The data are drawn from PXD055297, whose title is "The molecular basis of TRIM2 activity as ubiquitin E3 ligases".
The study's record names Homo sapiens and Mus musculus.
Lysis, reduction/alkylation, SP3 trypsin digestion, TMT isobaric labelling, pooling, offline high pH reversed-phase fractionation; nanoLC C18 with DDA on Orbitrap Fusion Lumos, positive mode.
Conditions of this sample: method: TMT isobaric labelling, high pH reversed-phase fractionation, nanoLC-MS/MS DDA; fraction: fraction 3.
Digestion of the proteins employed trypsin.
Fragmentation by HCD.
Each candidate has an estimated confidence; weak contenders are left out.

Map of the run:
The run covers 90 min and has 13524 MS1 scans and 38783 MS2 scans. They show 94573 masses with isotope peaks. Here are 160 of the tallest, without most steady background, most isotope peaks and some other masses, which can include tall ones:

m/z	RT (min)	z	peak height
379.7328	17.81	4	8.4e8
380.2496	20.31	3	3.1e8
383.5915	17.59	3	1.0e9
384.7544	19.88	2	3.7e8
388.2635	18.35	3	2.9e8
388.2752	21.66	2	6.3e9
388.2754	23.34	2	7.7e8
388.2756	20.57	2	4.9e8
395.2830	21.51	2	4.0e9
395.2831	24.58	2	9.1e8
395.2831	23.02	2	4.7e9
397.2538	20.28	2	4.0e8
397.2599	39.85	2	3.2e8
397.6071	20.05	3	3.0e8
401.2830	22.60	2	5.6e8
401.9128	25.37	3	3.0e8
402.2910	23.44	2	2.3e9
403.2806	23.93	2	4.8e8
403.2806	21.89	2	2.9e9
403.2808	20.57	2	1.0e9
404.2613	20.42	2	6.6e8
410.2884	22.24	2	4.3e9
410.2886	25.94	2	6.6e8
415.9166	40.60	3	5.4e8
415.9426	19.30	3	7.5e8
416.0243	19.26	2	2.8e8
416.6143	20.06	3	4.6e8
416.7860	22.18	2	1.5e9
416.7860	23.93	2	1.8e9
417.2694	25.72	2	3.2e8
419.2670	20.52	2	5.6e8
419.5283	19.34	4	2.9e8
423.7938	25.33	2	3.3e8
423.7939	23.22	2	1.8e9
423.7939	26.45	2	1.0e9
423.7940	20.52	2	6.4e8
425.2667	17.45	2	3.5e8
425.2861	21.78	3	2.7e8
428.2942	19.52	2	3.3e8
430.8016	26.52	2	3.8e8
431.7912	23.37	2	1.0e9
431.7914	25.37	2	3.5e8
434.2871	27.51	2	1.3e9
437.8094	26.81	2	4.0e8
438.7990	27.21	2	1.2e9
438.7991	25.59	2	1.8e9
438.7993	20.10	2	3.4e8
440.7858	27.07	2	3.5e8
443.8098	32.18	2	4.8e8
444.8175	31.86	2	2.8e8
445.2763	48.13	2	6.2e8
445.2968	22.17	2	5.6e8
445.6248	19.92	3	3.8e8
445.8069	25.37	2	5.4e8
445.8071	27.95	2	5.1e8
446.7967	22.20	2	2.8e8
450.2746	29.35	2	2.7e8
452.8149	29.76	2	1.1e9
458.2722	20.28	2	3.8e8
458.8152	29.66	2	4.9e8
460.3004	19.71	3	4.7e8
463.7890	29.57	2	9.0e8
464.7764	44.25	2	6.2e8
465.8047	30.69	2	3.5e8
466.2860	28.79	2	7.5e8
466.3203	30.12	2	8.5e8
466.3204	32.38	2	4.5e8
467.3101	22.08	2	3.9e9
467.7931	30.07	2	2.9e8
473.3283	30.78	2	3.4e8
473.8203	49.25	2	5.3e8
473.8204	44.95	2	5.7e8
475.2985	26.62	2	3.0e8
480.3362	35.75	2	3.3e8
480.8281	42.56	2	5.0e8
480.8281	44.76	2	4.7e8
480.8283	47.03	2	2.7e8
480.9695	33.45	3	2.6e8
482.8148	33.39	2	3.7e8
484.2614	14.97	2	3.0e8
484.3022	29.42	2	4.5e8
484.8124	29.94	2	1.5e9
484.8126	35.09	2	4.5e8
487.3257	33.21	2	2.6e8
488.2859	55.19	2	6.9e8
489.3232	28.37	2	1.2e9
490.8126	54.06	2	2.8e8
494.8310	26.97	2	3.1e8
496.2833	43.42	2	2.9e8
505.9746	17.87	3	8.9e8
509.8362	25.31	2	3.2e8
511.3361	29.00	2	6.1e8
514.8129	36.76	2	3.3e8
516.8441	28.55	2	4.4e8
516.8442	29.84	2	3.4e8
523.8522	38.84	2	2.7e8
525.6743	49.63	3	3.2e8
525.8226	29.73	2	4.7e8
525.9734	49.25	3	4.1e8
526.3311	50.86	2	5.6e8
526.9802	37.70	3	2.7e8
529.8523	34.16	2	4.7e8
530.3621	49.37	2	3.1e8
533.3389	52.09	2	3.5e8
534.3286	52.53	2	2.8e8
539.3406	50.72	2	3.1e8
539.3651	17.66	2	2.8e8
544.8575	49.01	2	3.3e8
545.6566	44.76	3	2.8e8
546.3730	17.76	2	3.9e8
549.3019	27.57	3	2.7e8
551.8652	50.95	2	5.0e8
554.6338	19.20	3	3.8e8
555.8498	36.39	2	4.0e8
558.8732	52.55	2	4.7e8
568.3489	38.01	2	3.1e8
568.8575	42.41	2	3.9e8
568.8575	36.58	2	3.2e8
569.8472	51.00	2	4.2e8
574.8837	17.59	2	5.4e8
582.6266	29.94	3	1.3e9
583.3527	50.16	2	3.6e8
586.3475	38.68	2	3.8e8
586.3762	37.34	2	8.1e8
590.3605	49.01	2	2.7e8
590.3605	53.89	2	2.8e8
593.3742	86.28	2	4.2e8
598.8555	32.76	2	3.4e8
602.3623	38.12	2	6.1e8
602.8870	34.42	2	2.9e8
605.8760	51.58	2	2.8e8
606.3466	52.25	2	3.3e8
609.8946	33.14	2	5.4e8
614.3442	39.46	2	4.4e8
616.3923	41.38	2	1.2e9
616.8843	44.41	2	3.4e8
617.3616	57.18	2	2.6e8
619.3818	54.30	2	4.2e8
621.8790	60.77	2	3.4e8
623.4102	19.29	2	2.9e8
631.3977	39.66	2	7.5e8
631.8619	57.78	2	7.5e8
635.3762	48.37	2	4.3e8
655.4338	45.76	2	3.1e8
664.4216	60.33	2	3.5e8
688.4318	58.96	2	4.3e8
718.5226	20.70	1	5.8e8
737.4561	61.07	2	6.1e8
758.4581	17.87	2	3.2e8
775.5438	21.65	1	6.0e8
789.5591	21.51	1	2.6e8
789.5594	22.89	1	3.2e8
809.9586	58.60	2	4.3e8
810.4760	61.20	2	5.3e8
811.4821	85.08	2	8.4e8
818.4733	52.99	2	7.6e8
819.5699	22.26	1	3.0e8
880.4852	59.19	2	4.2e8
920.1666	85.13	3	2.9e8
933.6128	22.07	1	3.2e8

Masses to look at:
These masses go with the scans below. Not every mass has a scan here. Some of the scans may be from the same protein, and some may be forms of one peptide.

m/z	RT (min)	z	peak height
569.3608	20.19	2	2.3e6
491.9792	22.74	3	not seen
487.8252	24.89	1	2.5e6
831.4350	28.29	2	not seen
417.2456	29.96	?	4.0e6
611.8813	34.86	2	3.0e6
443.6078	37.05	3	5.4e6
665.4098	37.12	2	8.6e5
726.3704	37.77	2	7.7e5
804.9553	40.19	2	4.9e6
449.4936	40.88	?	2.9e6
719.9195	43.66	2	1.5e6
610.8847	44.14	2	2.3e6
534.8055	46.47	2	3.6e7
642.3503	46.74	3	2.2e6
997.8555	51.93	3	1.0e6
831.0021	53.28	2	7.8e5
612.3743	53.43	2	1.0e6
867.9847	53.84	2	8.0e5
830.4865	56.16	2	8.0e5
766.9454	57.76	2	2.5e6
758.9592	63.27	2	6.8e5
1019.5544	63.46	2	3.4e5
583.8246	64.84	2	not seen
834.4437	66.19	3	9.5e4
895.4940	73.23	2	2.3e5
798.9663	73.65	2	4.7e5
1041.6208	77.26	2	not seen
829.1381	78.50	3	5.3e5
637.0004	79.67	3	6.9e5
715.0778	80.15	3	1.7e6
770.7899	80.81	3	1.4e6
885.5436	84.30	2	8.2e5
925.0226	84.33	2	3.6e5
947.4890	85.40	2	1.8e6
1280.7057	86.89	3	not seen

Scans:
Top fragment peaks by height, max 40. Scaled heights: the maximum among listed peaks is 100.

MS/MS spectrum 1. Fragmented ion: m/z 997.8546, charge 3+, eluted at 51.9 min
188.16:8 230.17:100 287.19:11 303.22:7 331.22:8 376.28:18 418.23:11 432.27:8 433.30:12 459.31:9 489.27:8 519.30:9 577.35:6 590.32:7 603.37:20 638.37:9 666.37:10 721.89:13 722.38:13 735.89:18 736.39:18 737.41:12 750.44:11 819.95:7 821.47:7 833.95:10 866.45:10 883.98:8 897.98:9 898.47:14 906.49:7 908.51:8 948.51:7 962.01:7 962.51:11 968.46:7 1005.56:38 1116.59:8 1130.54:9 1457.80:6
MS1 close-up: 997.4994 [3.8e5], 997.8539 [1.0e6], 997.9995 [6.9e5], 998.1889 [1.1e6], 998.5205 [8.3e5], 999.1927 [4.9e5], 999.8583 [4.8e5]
Sequence: (tmt)-TTSFAESC(cam)K(tmt)PVQQPSAFGSM(ox)K(tmt)
Assignment confidence: 0.99
From: Glycogen synthase kinase-3 beta (Gsk3b, Q9WV60)
Peak identities: 230.17 whole tag, 1005.56 y8-CH4SO, 603.37 y4-CH4SO, 736.39 b9++ 13C, 735.89 b9++, 376.28 y1, 737.41 b5, 750.44 y5-CH4SO, 962.51 b13++ 13C, 666.37 b4, 866.45 b6, 833.95 b11++, 459.31 y2-CH4SO, 897.98 b12++, 638.37 a4, 519.30 b3, 432.27 b2, 331.22 b1, 962.01 b13++, 303.22 a1, 821.47 y6-CH4SO, 1457.80 y12-CH4SO

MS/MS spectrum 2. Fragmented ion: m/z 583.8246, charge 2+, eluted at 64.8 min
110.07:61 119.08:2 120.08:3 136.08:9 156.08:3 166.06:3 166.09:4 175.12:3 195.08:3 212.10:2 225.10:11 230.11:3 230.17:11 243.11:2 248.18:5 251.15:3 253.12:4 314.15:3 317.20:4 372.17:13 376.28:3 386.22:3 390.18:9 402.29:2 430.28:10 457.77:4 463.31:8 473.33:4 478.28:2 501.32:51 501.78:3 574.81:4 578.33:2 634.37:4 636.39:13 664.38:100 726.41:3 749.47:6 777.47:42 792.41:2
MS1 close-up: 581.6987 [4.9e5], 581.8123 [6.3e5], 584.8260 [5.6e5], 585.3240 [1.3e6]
Sequence: (tmt)-SLAYIHSF
Assignment confidence: 0.99
From: Glycogen synthase kinase-3 beta (Gsk3b, Q9WV60)
Peak identities: 664.38 b4, 110.07 H immonium, 501.32 b3, 777.47 b5, 636.39 a4, 372.17 y3-H2O, 230.17 whole tag, 225.10 HS internal, 430.28 b2, 390.18 y3, 136.08 Y immonium, 749.47 a5, 473.33 a3, 253.12 y2, 457.77 b6++, 574.81 precursor-H2O++, 166.09 y1, 317.20 b1, 251.15 IH internal, 120.08 F immonium, 402.29 a2

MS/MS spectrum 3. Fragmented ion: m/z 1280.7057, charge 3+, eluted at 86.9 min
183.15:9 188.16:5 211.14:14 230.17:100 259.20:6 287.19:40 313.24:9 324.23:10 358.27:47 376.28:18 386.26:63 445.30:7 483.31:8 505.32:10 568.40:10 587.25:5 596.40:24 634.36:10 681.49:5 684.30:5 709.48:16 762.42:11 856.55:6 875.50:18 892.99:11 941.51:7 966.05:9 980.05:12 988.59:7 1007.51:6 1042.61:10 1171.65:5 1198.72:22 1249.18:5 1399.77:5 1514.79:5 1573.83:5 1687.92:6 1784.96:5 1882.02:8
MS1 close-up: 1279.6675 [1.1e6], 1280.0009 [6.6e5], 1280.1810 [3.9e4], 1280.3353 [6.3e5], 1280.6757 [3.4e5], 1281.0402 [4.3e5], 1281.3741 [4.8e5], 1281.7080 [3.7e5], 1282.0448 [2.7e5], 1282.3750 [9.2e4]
Sequence: (tmt)-GVPIIFADELDDSK(tmt)PPPSSSMPLILQEEK(tmt)
Assignment confidence: 0.99
From: Dystroglycan 1 (Dag1, Q62165)
Peak identities: 230.17 whole tag, 386.26 b2, 358.27 a2, 287.19 b1, 596.40 b4, 1198.72 y8, 376.28 y1, 875.50 y5, 709.48 b5, 211.14 PI internal, 980.05 b14++, 762.42 y4, 892.99 y14++, 505.32 y2, 324.23 PII internal, 634.36 y3, 568.40 a4, 1042.61 b8, 183.15 PI-CO internal, 1882.02 y15, 483.31 b3, 988.59 y6, 941.51 y15++, 445.30 SK(tmt) internal, 259.20 a1, 856.55 b6, 1687.92 y13, 1784.96 y14, 1514.79 b12, 1573.83 y12-NH3, 1171.65 b9, 587.25 PPSSSM internal, 1399.77 b11, 681.49 a5

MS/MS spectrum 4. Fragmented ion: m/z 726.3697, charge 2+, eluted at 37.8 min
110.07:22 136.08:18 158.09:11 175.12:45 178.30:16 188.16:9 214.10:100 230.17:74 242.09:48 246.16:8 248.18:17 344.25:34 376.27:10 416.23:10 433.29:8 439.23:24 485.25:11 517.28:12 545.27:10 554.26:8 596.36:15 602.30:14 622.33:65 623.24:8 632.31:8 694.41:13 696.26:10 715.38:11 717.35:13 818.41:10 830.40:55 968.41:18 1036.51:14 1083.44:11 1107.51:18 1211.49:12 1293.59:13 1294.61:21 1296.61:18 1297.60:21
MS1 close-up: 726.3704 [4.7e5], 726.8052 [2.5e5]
Sequence: (tmt)-GEEGLDYGGVAR
Assignment confidence: 0.99
From: E3 ubiquitin-protein ligase Itchy (Itch, Q8C863) (or a close relative)
Peak identities: 230.17 whole tag, 622.33 y6, 830.40 b6, 175.12 y1, 1107.51 b9, 136.08 Y immonium, 602.30 b4, 1036.51 y10, 717.35 precursor-H2O++, 517.28 a3, 715.38 b5, 158.09 y1-NH3, 545.27 b3, 416.23 b2, 246.16 y2

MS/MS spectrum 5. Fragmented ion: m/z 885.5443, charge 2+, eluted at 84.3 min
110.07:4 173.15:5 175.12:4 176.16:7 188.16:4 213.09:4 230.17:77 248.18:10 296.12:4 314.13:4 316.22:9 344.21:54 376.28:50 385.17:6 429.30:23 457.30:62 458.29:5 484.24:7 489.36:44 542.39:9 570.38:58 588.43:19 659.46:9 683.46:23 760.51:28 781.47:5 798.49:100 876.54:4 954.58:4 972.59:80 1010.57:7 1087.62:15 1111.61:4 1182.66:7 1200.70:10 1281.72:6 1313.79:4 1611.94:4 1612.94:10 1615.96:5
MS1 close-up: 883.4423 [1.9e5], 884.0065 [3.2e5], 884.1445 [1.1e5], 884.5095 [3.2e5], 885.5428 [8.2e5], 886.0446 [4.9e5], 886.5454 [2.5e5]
Sequence: (tmt)-NLLLDPDTAVLK(tmt)
Assignment confidence: 0.99
From: Glycogen synthase kinase-3 beta (Gsk3b, Q9WV60)
Peak identities: 798.49 b5, 972.59 y7, 230.17 whole tag, 457.30 b2, 570.38 b3, 344.21 b1, 376.28 y1, 489.36 y2, 760.51 y5, 683.46 b4, 429.30 a2, 588.43 y3, 1087.62 y8, 1200.70 y9, 659.46 y4, 542.39 a3, 316.22 a1, 484.24 PDTAV internal, 1182.66 b9, 1010.57 b7, 385.17 PDTA internal, 1281.72 b10, 781.47 b5-NH3, 1313.79 y10, 296.12 PDT-H2O internal, 314.13 PDT internal, 876.54 precursor-H2O++, 954.58 y7-H2O, 213.09 DP internal

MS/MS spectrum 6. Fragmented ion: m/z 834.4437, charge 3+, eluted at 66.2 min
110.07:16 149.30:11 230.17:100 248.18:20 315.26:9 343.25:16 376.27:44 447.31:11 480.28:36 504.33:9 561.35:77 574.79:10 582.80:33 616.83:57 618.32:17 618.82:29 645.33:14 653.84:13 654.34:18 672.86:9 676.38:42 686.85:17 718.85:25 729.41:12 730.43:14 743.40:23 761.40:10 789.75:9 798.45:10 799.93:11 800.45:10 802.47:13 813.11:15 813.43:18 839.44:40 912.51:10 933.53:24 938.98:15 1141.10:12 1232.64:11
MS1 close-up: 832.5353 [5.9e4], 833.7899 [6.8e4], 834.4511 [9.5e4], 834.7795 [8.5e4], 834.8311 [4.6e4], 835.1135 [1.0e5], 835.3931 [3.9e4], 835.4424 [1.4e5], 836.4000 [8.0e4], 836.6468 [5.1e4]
Sequence: (tmt)-ITFRPDSADGM(ox)LLYN(deam)GQK(tmt)
Assignment confidence: 0.99
From: Basement membrane-specific heparan sulfate proteoglycan core protein (Hspg2, Q05793)
Peak identities: 230.17 whole tag, 561.35 y3, 616.83 b9++, 376.27 y1, 676.38 y4, 839.44 y5, 480.28 b6++, 718.85 b11++, 343.25 b1, 813.11 precursor-CH4SO+++, 645.33 b10++, 1232.64 b9, 315.26 a1, 504.33 y2

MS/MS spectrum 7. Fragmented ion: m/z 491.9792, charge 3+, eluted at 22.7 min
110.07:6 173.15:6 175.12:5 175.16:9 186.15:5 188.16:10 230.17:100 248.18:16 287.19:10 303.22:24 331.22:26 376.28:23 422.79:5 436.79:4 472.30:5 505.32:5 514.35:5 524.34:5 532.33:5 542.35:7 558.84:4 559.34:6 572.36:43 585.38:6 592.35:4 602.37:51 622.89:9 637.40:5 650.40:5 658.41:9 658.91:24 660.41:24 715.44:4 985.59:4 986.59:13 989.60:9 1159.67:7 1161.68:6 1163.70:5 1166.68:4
Sequence: (tmt)-TPSK(tmt)PEK(tmt)
Assignment confidence: 0.70
From: Zinc finger protein 37 (Zfp37, P17141), if the peptide is right
Peak identities: 230.17 whole tag, 602.37 y3, 572.36 y6++, 331.22 b1, 303.22 a1, 376.28 y1, 542.35 PSK(tmt) internal, 505.32 y2, 524.34 PSK(tmt)-H2O internal, 436.79 b4++

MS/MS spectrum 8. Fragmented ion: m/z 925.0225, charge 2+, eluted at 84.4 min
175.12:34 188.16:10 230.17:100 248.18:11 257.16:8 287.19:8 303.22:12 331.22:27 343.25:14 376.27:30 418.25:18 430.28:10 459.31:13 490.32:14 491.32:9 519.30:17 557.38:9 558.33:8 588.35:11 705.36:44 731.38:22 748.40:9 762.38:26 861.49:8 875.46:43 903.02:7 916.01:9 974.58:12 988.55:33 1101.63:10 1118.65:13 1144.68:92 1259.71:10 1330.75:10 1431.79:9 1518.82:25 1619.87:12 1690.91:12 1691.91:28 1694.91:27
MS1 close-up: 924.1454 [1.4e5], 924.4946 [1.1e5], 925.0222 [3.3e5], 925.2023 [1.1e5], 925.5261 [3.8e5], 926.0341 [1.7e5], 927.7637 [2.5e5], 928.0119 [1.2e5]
Sequence: (tmt)-TSTADGLLLW(kyn)QGVVR
Assignment confidence: 0.90
From: Basement membrane-specific heparan sulfate proteoglycan core protein (Hspg2, Q05793)
Peak identities: 230.17 whole tag, 1144.68 y10, 705.36 b5, 875.46 b7, 175.12 y1, 988.55 b8, 331.22 b1, 762.38 b6, 1518.82 y14, 731.38 y6-NH3, 418.25 b2, 519.30 b3, 974.58 y8, 303.22 a1, 1259.71 y11, 1101.63 b9, 430.28 y4, 1330.75 y12, 1431.79 y13, 916.01 precursor-H2O++, 748.40 y6, 861.49 y7, 558.33 y5, 257.16 y2-NH3

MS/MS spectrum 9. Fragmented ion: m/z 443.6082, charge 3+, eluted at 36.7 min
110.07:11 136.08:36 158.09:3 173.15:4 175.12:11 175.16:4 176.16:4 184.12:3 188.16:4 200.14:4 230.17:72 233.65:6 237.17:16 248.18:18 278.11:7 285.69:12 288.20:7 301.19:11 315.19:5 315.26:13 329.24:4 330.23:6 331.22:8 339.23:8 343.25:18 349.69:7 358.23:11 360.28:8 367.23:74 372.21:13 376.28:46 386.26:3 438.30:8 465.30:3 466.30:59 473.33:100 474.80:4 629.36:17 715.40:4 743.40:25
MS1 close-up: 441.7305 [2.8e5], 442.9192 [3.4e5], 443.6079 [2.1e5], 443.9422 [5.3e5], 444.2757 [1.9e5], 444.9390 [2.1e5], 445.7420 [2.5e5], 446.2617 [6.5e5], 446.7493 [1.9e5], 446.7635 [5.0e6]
Sequence: (tmt)-HVYNLPK(tmt)
Assignment confidence: 0.98
From: Transmembrane protein 209 (Tmem209, Q8BRG8)
Peak identities: 473.33 y2, 367.23 b1, 230.17 whole tag, 466.30 b2, 376.28 y1, 136.08 Y immonium, 743.40 b4, 629.36 b3, 237.17 y2++, 372.21 b4++, 110.07 H immonium, 438.30 a2, 339.23 a1, 278.11 YN internal, 233.65 b2++, 315.19 b3++, 184.12 b1++

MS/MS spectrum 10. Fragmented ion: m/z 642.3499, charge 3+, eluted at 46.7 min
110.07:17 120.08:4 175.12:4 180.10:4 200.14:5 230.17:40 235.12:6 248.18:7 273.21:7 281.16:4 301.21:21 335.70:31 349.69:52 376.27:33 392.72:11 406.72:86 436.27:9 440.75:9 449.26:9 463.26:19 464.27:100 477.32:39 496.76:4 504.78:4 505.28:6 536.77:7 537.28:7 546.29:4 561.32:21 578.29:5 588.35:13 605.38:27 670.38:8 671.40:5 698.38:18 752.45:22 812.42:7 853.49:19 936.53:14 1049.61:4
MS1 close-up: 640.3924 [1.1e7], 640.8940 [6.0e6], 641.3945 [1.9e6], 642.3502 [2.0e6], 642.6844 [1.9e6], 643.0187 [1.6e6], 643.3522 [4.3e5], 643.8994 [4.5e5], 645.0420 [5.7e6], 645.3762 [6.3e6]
Sequence: (tmt)-AYPHNLM(ox)TFQTK(tmt)
Assignment confidence: 0.99
From: Translocating chain-associated membrane protein 1 (Tram1, Q91V04)
Peak identities: 464.27 b2, 406.72 b5++, 349.69 b4++, 230.17 whole tag, 477.32 y2, 376.27 y1, 605.38 y3, 752.45 y4, 301.21 b1, 561.32 b3, 463.26 b6++, 853.49 y5, 698.38 b4, 110.07 H immonium, 936.53 y6-CH4SO, 588.35 y3-NH3, 436.27 a2, 670.38 a4, 812.42 b5, 537.28 b7++ 13C, 273.21 a1, 536.77 b7++, 235.12 PH internal, 578.29 b8-H2O++, 120.08 F immonium, 1049.61 y7-CH4SO

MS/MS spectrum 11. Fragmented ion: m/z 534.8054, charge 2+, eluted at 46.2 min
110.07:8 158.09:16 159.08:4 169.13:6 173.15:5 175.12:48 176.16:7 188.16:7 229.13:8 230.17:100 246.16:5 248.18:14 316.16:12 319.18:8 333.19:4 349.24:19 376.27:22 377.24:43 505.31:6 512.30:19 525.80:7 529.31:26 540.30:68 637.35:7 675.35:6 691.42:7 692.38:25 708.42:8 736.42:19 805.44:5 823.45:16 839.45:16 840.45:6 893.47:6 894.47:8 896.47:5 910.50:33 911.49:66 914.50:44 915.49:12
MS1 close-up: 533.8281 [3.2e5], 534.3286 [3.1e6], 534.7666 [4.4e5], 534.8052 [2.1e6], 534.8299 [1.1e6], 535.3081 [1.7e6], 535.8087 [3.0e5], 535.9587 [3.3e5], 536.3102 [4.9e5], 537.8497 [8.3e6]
Sequence: (tmt)-FYPVSAR
Assignment confidence: 0.99
From: V-type proton ATPase subunit S1 (Atp6ap1, Q9R1Q9)
Peak identities: 230.17 whole tag, 540.30 b2, 175.12 y1, 377.24 b1, 529.31 y5, 349.24 a1, 736.42 b4, 158.09 y1-NH3, 823.45 b5, 316.16 y3-NH3, 229.13 y2-NH3, 708.42 a4, 525.80 precursor-H2O++, 637.35 b3, 675.35 y6-NH3, 246.16 y2, 805.44 b5-H2O, 333.19 y3, 159.08 SA internal

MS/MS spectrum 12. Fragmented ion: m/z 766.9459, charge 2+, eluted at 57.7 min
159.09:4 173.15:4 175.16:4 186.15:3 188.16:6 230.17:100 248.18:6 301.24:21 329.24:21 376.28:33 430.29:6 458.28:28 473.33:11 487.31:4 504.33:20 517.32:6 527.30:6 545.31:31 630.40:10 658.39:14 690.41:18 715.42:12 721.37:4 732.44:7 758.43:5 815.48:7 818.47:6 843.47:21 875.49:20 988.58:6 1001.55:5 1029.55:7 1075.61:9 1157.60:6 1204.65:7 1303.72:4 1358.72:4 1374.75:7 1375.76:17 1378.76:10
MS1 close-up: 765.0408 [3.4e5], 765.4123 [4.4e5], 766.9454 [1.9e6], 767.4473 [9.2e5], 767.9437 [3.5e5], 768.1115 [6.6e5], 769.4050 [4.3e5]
Sequence: (tmt)-VESIGQWQK(tmt)
Assignment confidence: 0.99
From: Anoctamin-8 (Ano8, Q6PB70)
Peak identities: 230.17 whole tag, 376.28 y1, 545.31 b3, 458.28 b2, 843.47 b6, 301.24 a1, 329.24 b1, 875.49 y5, 504.33 y2, 690.41 y3, 658.39 b4, 715.42 b5, 630.40 a4, 1075.61 y7, 815.48 a6, 1204.65 y8, 1029.55 b7, 1157.60 b8, 517.32 a3, 527.30 b3-H2O, 818.47 y4, 430.29 a2, 988.58 y6, 758.43 precursor-NH3++, 1001.55 a7, 159.09 W immonium, 487.31 y2-NH3

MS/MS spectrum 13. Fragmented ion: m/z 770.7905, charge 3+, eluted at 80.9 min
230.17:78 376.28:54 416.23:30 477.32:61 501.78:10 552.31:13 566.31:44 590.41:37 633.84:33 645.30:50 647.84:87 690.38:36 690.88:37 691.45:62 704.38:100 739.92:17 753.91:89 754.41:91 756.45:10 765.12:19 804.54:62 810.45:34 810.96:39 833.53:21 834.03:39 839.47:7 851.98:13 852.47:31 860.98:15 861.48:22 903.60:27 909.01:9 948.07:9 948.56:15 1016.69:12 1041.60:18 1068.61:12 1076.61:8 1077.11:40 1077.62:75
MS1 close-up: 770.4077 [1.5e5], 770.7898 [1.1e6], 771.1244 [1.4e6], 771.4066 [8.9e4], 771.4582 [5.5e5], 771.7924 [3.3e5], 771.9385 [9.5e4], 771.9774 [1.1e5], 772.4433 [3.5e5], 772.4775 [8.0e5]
Sequence: (tmt)-ADNDK(tmt)EYLVLTLTK(tmt)
Assignment confidence: 0.99
From: Phosphatidylinositol 3,4,5-trisphosphate 3-phosphatase and dual-specificity protein phosphatase PTEN (Pten, O08586)
Peak identities: 704.38 b8++, 754.41 b9++ 13C, 753.91 b9++, 647.84 b7++, 230.17 whole tag, 691.45 y4, 804.54 y5, 477.32 y2, 376.28 y1, 645.30 b4, 566.31 b6++, 810.96 b10++ 13C, 834.03 y10++ 13C, 590.41 y3, 810.45 b10++, 852.47 b11-NH3++, 416.23 b2, 903.60 y6, 861.48 b11++ 13C, 833.53 y10++, 765.12 precursor-NH3+++, 860.98 b11++, 851.98 b11-H2O++, 1016.69 y7, 501.78 b5++, 909.01 b12-NH3++, 948.07 y12++

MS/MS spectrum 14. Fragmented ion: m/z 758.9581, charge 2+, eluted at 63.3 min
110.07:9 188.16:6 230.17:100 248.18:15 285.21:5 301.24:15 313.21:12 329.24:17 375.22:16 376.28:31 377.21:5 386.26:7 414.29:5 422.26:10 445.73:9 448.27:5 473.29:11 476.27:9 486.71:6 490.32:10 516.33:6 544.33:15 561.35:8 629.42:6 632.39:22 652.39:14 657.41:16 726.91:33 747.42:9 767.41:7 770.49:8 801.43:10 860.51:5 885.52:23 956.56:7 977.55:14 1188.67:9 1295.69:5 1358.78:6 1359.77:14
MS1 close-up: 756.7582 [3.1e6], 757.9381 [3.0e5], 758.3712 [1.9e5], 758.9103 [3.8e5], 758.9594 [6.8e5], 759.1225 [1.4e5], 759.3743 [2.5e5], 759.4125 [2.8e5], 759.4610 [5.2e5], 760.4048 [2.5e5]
Sequence: (tmt)-VGSALLDAANK(tmt)
Assignment confidence: 0.99
From: Cadherin EGF LAG seven-pass G-type receptor 2 (Celsr2, Q9R0M0)
Peak identities: 230.17 whole tag, 376.28 y1, 885.52 b7, 632.39 y4, 329.24 b1, 657.41 b5, 544.33 b4, 301.24 a1, 473.29 b3, 490.32 y2, 747.42 y5, 1188.67 y10, 561.35 y3, 770.49 b6, 386.26 b2, 956.56 b8, 516.33 a4, 629.42 a5, 860.51 y6

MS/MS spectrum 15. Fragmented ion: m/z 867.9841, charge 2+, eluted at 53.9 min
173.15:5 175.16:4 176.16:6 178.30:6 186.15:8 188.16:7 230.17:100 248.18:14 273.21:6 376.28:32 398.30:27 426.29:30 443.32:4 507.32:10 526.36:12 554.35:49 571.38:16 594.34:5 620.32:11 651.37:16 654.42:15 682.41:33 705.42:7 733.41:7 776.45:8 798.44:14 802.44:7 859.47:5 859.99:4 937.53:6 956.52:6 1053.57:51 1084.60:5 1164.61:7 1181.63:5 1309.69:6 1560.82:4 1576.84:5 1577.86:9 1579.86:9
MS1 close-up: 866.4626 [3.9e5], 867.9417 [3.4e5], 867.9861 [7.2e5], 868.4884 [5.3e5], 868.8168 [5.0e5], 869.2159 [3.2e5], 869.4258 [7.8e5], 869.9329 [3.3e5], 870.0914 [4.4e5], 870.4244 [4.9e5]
Sequence: (tmt)-PVQQPSAFGSMK(tmt)
Assignment confidence: 0.99
From: Glycogen synthase kinase-3 beta (Gsk3b, Q9WV60)
Peak identities: 230.17 whole tag, 1053.57 y8, 554.35 b3, 682.41 b4, 376.28 y1, 426.29 b2, 398.30 a2, 651.37 y4, 654.42 a4, 798.44 y5, 526.36 a3, 507.32 y2, 1164.61 y9-NH3, 956.52 y7, 937.53 b7, 1309.69 y10, 859.47 precursor-NH3++, 594.34 y3, 1181.63 y9, 1084.60 b8

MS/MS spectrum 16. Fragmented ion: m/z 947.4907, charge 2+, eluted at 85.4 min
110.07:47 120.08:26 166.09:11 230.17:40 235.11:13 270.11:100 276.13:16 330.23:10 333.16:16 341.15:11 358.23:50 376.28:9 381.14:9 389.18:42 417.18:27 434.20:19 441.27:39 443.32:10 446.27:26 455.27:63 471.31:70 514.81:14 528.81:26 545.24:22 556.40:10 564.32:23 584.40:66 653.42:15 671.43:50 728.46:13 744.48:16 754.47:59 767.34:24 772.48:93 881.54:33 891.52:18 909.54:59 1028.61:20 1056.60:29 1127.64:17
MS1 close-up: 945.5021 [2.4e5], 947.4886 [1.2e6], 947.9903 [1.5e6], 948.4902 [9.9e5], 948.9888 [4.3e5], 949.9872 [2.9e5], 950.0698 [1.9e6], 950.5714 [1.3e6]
Sequence: (tmt)-QLISTHFAPGDFQGF
Assignment confidence: 0.99
From: Basement membrane-specific heparan sulfate proteoglycan core protein (Hspg2, Q05793)
Peak identities: 270.11 PGD internal, 772.48 b5, 471.31 b2, 584.40 b3, 909.54 b6, 754.47 b5-H2O, 358.23 b1, 671.43 b4, 110.07 H immonium, 230.17 whole tag, 881.54 a6, 1056.60 b7, 417.18 PGDF internal, 120.08 F immonium, 528.81 b7++, 767.34 y7, 564.32 b8++, 545.24 PGDFQ internal, 1028.61 a7, 891.52 b6-H2O, 1127.64 b8, 333.16 y3-H2O, 744.48 a5, 276.13 FQ internal, 653.42 b4-H2O, 341.15 APGD internal, 166.09 y1, 330.23 a1, 443.32 a2, 556.40 a3

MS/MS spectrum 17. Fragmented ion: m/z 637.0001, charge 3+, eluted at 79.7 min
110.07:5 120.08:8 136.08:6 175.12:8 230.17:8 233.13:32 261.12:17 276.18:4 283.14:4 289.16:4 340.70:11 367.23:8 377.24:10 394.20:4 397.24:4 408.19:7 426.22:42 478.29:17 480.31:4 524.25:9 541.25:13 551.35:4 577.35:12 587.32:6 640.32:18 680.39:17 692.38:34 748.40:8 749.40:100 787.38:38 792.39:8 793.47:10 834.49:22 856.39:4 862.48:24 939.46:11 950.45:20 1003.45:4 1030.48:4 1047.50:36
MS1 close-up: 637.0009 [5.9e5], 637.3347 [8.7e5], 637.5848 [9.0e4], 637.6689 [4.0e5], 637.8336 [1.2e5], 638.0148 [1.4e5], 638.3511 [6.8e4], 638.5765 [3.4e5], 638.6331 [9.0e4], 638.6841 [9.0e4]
Sequence: (tmt)-FTVDGIPYFVDHNR
Assignment confidence: 0.99
From: E3 ubiquitin-protein ligase Itchy (Itch, Q8C863)
Peak identities: 749.40 b5, 426.22 y3, 787.38 y6, 1047.50 y8, 692.38 b4, 233.13 PY-CO internal, 862.48 b6, 834.49 a6, 950.45 y7, 640.32 y5, 261.12 PY internal, 478.29 b2, 541.25 y4, 577.35 b3, 377.24 b1, 524.25 y8++, 175.12 y1, 230.17 whole tag, 120.08 F immonium, 408.19 PYF internal, 136.08 Y immonium, 110.07 H immonium, 394.20 y6++, 1030.48 y8-NH3, 289.16 y2

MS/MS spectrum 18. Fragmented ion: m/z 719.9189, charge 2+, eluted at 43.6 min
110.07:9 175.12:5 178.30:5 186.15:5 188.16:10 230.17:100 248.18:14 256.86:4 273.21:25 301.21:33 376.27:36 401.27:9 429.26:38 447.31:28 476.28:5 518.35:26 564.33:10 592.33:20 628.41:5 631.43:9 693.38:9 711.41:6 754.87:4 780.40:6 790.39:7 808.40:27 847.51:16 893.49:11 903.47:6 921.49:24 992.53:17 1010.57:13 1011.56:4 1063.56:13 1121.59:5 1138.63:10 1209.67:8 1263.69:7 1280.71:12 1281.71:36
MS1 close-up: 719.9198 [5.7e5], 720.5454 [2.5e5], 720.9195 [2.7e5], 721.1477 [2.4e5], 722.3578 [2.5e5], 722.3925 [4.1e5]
Sequence: (tmt)-AQYESLAAK(tmt)
Assignment confidence: 0.85
Could also be: (tmt)-AQYESIAAK(tmt) (0.15)
These differ only by I and L, which have the same mass.
From: Alpha-internexin (Ina, P46660) (or a close relative)
Peak identities, taking the likeliest candidate: 230.17 whole tag, 429.26 b2, 376.27 y1, 301.21 b1, 447.31 y2, 808.40 b5, 518.35 y3, 273.21 a1, 921.49 b6, 592.33 b3, 992.53 b7, 847.51 y6, 1063.56 b8, 1010.57 y7, 893.49 a6, 564.33 a3, 1138.63 y8, 401.27 a2, 631.43 y4, 790.39 b5-H2O, 711.41 precursor-NH3++, 903.47 b6-H2O, 1121.59 y8-NH3

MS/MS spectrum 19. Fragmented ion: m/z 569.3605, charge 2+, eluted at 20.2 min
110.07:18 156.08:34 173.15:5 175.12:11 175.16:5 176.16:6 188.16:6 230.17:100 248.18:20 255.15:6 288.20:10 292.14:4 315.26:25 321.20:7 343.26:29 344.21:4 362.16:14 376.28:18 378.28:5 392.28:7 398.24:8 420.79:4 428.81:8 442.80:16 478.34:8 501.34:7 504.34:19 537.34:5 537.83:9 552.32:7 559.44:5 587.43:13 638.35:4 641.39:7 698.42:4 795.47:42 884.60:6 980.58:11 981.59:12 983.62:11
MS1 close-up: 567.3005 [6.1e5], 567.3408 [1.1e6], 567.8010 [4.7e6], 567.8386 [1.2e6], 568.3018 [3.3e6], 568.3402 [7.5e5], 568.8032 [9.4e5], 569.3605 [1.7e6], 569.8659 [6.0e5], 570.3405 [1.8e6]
Sequence: (tmt)-LAGHGPK(tmt)
Assignment confidence: 0.75
From: Glycogen debranching enzyme (Agl, F8VPN4), if the peptide is right
Peak identities: 230.17 whole tag, 795.47 y6, 343.26 b1, 315.26 a1, 376.28 y1, 110.07 H immonium, 398.24 y6++, 292.14 HGP internal

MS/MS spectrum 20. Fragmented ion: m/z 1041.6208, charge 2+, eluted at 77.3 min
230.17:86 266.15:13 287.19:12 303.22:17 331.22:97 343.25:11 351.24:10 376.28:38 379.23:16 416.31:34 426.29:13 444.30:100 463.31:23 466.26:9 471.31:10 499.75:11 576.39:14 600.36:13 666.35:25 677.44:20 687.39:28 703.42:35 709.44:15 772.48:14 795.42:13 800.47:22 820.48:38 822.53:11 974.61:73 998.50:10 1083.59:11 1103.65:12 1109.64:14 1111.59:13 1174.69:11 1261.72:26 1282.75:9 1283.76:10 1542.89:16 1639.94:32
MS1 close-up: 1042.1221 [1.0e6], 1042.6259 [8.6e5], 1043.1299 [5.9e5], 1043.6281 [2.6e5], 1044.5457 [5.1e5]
Sequence: (tmt)-LQESLPILQQPTEK(tmt)
Assignment confidence: 0.90
From: Perilipin-3 (Plin3, Q9DBG5)
Peak identities: 230.17 whole tag, 376.28 y1, 703.42 y4, 687.39 b4, 800.47 b5, 772.48 a5, 600.36 b3, 343.25 b1, 471.31 b2, 1283.76 y9 13C, 1282.75 y9
Likely interfering peptide: (tmt)-TLPPAISAEPSITLSK(tmt)/2 at m/z 1042.12, with 444.30 b2, 463.31 y2, 576.39 y3, 677.44 y4, 709.44 b5, 822.53 b6, 974.61 y7, 1103.65 y8, 1109.64 b9, 1174.69 y9, 1261.72 y10, 1542.89 y13, 1639.94 y14

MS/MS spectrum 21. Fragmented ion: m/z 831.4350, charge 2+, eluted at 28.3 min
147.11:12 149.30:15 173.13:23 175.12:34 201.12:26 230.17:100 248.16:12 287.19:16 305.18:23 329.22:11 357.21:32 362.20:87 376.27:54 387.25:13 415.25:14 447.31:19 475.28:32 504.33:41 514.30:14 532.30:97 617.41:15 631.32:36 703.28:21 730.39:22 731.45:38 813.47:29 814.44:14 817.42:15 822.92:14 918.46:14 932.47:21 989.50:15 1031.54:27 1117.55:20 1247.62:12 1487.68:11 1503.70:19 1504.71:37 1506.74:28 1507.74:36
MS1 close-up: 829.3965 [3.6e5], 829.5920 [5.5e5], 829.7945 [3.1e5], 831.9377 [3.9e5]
Sequence: (tmt)-GQSEVSTAQLQER
Assignment confidence: 0.99
From: Growth arrest-specific protein 6 (Gas6, Q61592)
Peak identities: 230.17 whole tag, 631.32 b4, 175.12 y1, 1031.54 y9, 730.39 b5, 932.47 y8, 1117.55 b9, 287.19 b1, 989.50 b8, 817.42 b6, 918.46 b7, 822.92 precursor-NH3++, 415.25 b2, 387.25 a2, 1247.62 y11

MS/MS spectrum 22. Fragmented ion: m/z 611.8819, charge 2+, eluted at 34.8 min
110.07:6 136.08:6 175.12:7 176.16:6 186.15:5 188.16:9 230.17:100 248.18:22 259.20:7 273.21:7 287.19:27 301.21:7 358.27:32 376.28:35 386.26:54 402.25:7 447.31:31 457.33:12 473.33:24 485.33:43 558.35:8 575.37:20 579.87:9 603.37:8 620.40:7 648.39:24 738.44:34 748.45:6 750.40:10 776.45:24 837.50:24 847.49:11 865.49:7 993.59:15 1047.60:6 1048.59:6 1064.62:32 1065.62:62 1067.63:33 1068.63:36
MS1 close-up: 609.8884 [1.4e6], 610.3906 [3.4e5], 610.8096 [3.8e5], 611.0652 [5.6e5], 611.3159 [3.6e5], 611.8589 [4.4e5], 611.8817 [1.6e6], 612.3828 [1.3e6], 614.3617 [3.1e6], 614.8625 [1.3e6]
Sequence: (tmt)-GVVYQAK(tmt)
Assignment confidence: 0.99
From: Glycogen synthase kinase-3 beta (Gsk3b, Q9WV60)
Peak identities: 230.17 whole tag, 386.26 b2, 485.33 b3, 376.28 y1, 738.44 y4, 358.27 a2, 447.31 y2, 287.19 b1, 648.39 b4, 837.50 y5, 776.45 b5, 575.37 y3, 457.33 a3, 847.49 b6, 603.37 precursor-NH3++, 558.35 y3-NH3, 620.40 a4, 259.20 a1, 748.45 a5, 136.08 Y immonium

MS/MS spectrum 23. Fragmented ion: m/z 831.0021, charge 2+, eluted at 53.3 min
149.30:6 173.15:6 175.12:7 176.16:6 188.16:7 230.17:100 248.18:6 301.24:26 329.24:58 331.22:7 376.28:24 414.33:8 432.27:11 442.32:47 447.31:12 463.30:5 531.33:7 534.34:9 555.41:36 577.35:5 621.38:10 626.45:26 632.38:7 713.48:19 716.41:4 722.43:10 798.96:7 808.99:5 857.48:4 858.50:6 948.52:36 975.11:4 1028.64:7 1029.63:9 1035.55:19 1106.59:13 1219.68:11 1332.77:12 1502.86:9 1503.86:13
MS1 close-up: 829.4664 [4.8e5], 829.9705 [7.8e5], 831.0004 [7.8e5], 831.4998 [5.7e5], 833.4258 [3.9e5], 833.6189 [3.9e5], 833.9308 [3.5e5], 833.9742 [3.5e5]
Sequence: (tmt)-VILASPETSSAK(tmt)
Assignment confidence: 0.99
From: Nuclear receptor subfamily 2 group C member 2 (Nr2c2, P49117)
Peak identities: 230.17 whole tag, 329.24 b1, 442.32 b2, 948.52 y7, 555.41 b3, 301.24 a1, 626.45 b4, 376.28 y1, 1035.55 y8, 713.48 b5, 1106.59 y9, 1332.77 y11, 447.31 y2, 1219.68 y10, 722.43 y5, 621.38 y4, 534.34 y3, 414.33 a2

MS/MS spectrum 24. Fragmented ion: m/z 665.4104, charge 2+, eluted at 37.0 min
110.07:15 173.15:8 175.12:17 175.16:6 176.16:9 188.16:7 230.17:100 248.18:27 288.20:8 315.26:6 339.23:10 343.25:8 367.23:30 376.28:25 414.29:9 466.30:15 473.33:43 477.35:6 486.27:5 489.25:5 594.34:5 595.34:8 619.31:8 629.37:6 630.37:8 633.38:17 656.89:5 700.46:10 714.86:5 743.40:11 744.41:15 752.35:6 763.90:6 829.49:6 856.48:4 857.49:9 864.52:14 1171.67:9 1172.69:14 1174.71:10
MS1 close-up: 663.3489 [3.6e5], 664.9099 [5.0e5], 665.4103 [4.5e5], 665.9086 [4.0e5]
Sequence: (tmt)-HVYNLPK(tmt) picked at isotope +1
Assignment confidence: 0.99
From: Transmembrane protein 209 (Tmem209, Q8BRG8)
Peak identities: 230.17 whole tag, 473.33 y2, 367.23 b1, 376.28 y1, 466.30 b2, 110.07 H immonium, 744.41 b4 13C, 743.40 b4, 700.46 y4, 339.23 a1, 630.37 b3 13C, 629.37 b3, 856.48 b5

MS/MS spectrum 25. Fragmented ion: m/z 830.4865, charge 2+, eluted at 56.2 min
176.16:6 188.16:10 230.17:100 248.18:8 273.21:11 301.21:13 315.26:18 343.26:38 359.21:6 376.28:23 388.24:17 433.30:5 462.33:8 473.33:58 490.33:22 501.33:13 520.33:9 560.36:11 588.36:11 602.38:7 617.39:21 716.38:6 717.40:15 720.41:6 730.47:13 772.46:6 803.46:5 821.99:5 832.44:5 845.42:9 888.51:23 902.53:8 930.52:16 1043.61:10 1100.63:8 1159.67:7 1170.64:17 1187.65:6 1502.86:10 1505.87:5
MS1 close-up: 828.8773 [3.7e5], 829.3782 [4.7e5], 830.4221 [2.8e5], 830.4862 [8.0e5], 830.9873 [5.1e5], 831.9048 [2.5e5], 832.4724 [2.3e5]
Sequence: (tmt)-ASLSENVLGSPK(tmt)
Assignment confidence: 0.99
From: CMP-sialic acid transporter (Slc35a1, Q61420)
Peak identities: 230.17 whole tag, 473.33 y2, 376.28 y1, 617.39 y4, 388.24 b2, 930.52 b7, 717.40 b5, 301.21 b1, 501.33 b3, 730.47 y5, 560.36 y3, 273.21 a1, 588.36 b4, 1043.61 b8, 1100.63 b9, 1159.67 y9, 1187.65 b10, 821.99 precursor-NH3++

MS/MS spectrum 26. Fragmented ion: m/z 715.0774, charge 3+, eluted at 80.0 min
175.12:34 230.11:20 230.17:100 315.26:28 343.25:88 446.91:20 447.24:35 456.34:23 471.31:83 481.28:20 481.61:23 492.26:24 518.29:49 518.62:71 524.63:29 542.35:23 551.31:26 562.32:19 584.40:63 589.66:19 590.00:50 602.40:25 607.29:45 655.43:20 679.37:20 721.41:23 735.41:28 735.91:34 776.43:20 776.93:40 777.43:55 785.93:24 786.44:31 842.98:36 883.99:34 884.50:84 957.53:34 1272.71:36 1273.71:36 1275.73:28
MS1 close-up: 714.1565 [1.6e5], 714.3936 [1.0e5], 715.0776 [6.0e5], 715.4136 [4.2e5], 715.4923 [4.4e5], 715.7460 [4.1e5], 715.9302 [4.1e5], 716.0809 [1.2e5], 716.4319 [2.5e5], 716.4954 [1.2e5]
Sequence: (tmt)-FDDHK(tmt)GPTITLTQIV
Assignment confidence: 0.90
From: V-type proton ATPase subunit S1 (Atp6ap1, Q9R1Q9)
Peak identities: 230.17 whole tag, 777.43 b10-H2O++ 13C, 607.29 b3, 776.93 b10-H2O++, 735.91 b9++ 13C, 883.99 y14++, 786.44 b10++ 13C, 735.41 b9++, 551.31 b5++, 492.26 b2, 785.93 b10++, 589.66 y14+++

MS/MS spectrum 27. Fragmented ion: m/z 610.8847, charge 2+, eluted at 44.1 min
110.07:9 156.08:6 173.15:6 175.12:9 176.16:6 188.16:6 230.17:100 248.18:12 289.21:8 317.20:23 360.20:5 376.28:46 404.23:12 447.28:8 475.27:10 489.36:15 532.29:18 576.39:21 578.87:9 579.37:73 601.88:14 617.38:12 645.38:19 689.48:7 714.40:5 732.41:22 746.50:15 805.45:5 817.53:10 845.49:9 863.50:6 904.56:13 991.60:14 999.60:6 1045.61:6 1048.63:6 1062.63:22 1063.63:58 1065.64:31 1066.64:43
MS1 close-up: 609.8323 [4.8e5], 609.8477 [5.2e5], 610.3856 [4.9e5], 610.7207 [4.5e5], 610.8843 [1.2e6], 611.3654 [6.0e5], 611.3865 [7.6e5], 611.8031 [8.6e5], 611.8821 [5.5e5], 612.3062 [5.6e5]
Sequence: (tmt)-SSAGLSLK(tmt)
Assignment confidence: 0.99
From: Alpha-internexin (Ina, P46660)
Peak identities: 230.17 whole tag, 376.28 y1, 317.20 b1, 732.41 b6, 576.39 y3, 645.38 b5, 532.29 b4, 489.36 y2, 746.50 y5, 601.88 precursor-H2O++, 904.56 y7, 617.38 a5, 404.23 b2, 817.53 y6, 475.27 b3, 845.49 b7, 289.21 a1, 447.28 a3, 689.48 y4, 714.40 b6-H2O

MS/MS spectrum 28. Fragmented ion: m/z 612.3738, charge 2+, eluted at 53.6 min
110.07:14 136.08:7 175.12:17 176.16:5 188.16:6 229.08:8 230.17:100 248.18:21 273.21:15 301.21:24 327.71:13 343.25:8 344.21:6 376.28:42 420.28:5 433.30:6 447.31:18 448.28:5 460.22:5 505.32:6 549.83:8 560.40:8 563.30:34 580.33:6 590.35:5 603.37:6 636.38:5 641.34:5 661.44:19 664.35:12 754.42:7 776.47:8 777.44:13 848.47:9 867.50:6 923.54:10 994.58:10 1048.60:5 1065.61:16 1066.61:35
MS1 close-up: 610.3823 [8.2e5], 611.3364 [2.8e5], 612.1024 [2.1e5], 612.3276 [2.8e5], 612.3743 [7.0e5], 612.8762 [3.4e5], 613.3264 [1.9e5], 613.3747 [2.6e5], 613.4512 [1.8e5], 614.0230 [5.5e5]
Sequence: (tmt)-AFDTLAK(tmt)
Assignment confidence: 0.99
From: Nuclear receptor subfamily 2 group C member 2 (Nr2c2, P49117) (or a close relative)
Peak identities: 230.17 whole tag, 376.28 y1, 563.30 b3, 301.21 b1, 661.44 y4, 447.31 y2, 273.21 a1, 777.44 b5, 664.35 b4, 923.54 y6, 848.47 b6, 560.40 y3, 776.47 y5, 603.37 precursor-H2O++, 448.28 b2, 420.28 a2

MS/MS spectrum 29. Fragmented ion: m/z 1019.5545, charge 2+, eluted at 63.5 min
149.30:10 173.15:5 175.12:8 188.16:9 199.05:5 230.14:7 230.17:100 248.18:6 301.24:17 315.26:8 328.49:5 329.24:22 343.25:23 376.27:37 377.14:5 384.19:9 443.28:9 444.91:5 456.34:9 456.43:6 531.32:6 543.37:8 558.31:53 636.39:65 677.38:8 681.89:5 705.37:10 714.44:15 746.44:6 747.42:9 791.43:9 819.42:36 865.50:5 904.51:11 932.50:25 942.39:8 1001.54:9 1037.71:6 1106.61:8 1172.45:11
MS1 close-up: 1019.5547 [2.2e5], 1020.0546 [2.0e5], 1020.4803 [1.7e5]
Sequence: (tmt)-VNDFNLSPGTQPYK(tmt)
Assignment confidence: 0.99
From: Eukaryotic translation initiation factor 2A (Eif2a, Q8BJW6)
Peak identities: 230.17 whole tag, 636.39 y3, 558.31 b3, 376.27 y1, 819.42 b5, 932.50 b6, 329.24 b1, 301.24 a1, 904.51 y6-H2O, 705.37 b4, 791.43 a5, 384.19 PGTQ internal, 747.42 y4-NH3, 443.28 b2, 1106.61 y8, 677.38 a4, 865.50 y5, 377.14 NDF internal

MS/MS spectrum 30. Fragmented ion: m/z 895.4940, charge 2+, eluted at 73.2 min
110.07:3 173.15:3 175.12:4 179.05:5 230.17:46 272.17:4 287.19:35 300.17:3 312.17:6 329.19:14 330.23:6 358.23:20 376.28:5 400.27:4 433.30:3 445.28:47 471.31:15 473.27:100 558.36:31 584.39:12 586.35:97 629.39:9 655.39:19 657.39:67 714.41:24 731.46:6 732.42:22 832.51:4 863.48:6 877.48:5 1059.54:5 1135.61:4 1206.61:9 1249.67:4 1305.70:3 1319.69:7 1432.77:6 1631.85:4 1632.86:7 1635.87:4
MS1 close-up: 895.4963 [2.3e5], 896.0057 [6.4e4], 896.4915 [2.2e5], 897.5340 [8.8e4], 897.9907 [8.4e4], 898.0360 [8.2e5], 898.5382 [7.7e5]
Sequence: (tmt)-QLIFTTSDNLVPGR
Assignment confidence: 0.90
From: Nuclear receptor subfamily 2 group C member 2 (Nr2c2, P49117)
Peak identities: 230.17 whole tag, 358.23 b1, 655.39 y6, 471.31 b2, 329.19 y3, 584.39 b3, 1206.61 y11, 1319.69 y12, 312.17 y3-NH3, 731.46 b4, 1432.77 y13, 330.23 a1, 1059.54 y10, 1249.67 b9, 1135.61 b8, 175.12 y1, 832.51 b5

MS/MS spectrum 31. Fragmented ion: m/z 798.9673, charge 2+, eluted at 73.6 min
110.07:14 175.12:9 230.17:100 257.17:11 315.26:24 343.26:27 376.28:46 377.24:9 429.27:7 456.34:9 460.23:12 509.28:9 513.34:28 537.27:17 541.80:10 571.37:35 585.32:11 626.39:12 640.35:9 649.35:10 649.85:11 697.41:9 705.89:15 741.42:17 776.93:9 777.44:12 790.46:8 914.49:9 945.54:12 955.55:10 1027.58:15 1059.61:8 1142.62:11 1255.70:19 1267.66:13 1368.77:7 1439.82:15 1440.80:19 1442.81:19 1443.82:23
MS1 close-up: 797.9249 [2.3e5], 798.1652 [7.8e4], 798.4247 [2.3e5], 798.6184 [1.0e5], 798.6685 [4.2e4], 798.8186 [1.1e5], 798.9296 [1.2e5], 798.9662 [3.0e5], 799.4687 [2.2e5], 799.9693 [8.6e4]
Sequence: (tmt)-ILDLDTASYK(tmt)
Assignment confidence: 0.99
From: Growth arrest-specific protein 6 (Gas6, Q61592)
Peak identities: 230.17 whole tag, 376.28 y1, 571.37 b3, 343.26 b1, 315.26 a1, 456.34 b2, 697.41 y4, 790.46 precursor-NH3++

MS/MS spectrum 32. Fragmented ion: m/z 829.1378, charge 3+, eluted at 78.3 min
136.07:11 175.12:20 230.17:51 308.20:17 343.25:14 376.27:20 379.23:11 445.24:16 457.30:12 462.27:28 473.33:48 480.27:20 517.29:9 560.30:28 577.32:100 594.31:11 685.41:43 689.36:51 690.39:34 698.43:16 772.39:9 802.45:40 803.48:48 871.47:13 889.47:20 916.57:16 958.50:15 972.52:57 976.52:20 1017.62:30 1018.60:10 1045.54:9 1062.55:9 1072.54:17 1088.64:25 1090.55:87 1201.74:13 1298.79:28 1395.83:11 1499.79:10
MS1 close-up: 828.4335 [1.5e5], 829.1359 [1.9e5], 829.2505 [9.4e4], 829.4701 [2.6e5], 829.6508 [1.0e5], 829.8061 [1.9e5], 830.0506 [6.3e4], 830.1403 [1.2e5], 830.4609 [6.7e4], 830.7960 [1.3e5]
Sequence: (tmt)-TTQELSSNPPLATILIPPHAR
Assignment confidence: 0.99
From: Glycogen synthase kinase-3 beta (Gsk3b, Q9WV60)
Peak identities: 577.32 y5, 1090.55 b8, 230.17 whole tag, 689.36 b4, 803.48 y7, 802.45 b5, 690.39 y6, 1017.62 y9, 1298.79 y12, 1088.64 y10, 480.27 y4, 889.47 b6, 175.12 y1, 976.52 b7, 1072.54 b8-H2O, 308.20 PPL internal, 916.57 y8, 698.43 y13++, 958.50 b7-H2O, 1201.74 y11, 871.47 b6-H2O, 1395.83 y13, 379.23 PPLA internal, 1062.55 a8

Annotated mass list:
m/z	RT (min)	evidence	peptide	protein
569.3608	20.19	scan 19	(tmt)-LAGHGPK(tmt) (uncertain)	Agl, if the peptide is right
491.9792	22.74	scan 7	(tmt)-TPSK(tmt)PEK(tmt) (uncertain)	Zfp37, if the peptide is right
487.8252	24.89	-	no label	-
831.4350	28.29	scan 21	(tmt)-GQSEVSTAQLQER	Gas6
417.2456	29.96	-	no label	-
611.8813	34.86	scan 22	(tmt)-GVVYQAK(tmt)	Gsk3b
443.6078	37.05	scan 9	(tmt)-HVYNLPK(tmt)	Tmem209
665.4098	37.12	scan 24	(tmt)-HVYNLPK(tmt) picked at isotope +1	Tmem209
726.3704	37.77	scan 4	(tmt)-GEEGLDYGGVAR	Itch (or a close relative)
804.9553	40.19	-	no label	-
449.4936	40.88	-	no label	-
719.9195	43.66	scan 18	(tmt)-AQYESLAAK(tmt)	Ina (or a close relative)
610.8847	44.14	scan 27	(tmt)-SSAGLSLK(tmt)	Ina
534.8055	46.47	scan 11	(tmt)-FYPVSAR	Atp6ap1
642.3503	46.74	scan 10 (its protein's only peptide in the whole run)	(tmt)-AYPHNLM(ox)TFQTK(tmt)	Tram1 (rests on one peptide)
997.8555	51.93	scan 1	(tmt)-TTSFAESC(cam)K(tmt)PVQQPSAFGSM(ox)K(tmt)	Gsk3b
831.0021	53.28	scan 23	(tmt)-VILASPETSSAK(tmt)	Nr2c2
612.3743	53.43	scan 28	(tmt)-AFDTLAK(tmt)	Nr2c2 (or a close relative)
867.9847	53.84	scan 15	(tmt)-PVQQPSAFGSMK(tmt)	Gsk3b
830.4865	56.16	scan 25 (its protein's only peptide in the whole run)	(tmt)-ASLSENVLGSPK(tmt)	Slc35a1 (rests on one peptide)
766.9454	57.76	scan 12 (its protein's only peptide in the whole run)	(tmt)-VESIGQWQK(tmt)	Ano8 (rests on one peptide)
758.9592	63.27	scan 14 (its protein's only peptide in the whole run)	(tmt)-VGSALLDAANK(tmt)	Celsr2 (rests on one peptide)
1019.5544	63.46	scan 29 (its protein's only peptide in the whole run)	(tmt)-VNDFNLSPGTQPYK(tmt)	Eif2a (rests on one peptide)
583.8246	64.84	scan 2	(tmt)-SLAYIHSF	Gsk3b
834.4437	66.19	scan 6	(tmt)-ITFRPDSADGM(ox)LLYN(deam)GQK(tmt)	Hspg2
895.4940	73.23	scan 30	(tmt)-QLIFTTSDNLVPGR	Nr2c2
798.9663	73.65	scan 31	(tmt)-ILDLDTASYK(tmt)	Gas6
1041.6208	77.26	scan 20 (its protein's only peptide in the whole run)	(tmt)-LQESLPILQQPTEK(tmt)	Plin3 (rests on one peptide)
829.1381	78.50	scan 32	(tmt)-TTQELSSNPPLATILIPPHAR	Gsk3b
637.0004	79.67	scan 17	(tmt)-FTVDGIPYFVDHNR	Itch
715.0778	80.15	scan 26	(tmt)-FDDHK(tmt)GPTITLTQIV	Atp6ap1
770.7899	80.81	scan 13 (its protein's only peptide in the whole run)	(tmt)-ADNDK(tmt)EYLVLTLTK(tmt)	Pten (rests on one peptide)
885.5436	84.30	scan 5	(tmt)-NLLLDPDTAVLK(tmt)	Gsk3b
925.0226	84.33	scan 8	(tmt)-TSTADGLLLW(kyn)QGVVR	Hspg2
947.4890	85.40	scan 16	(tmt)-QLISTHFAPGDFQGF	Hspg2
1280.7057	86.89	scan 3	(tmt)-GVPIIFADELDDSK(tmt)PPPSSSMPLILQEEK(tmt)	Dag1

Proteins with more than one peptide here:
- Scans 1, 2, 5, 15, 22 and 32: 6 peptides of Glycogen synthase kinase-3 beta (Gsk3b, Q9WV60). These scans cover residues 7-27, 68-74, 168-175, 186-197 and 363-383 of its 420 residues.
- Scans 4 and 17: 2 peptides of E3 ubiquitin-protein ligase Itchy (Itch, Q8C863). These scans cover residues 449-462 and 544-555 of its 864 residues. 1 of the peptides could also come from a close relative.
- Scans 6, 8 and 16: 3 peptides of Basement membrane-specific heparan sulfate proteoglycan core protein (Hspg2, Q05793). These scans cover residues 1342-1356, 3011-3028 and 3553-3567 of its 3707 residues.
- Scans 11 and 26: 2 peptides of V-type proton ATPase subunit S1 (Atp6ap1, Q9R1Q9). These scans cover residues 325-331 and 449-463 of its 463 residues.
- Scans 18 and 27: 2 peptides of Alpha-internexin (Ina, P46660). These scans cover residues 270-278 and 440-447 of its 501 residues. 1 of the peptides could also come from a close relative.
- Scans 21 and 31: 2 peptides of Growth arrest-specific protein 6 (Gas6, Q61592). These scans cover residues 591-603 and 648-657 of its 674 residues.
- Scans 23, 28 and 30: 3 peptides of Nuclear receptor subfamily 2 group C member 2 (Nr2c2, P49117). These scans cover residues 64-89 and 312-318 of its 596 residues. 1 of the peptides could also come from a close relative.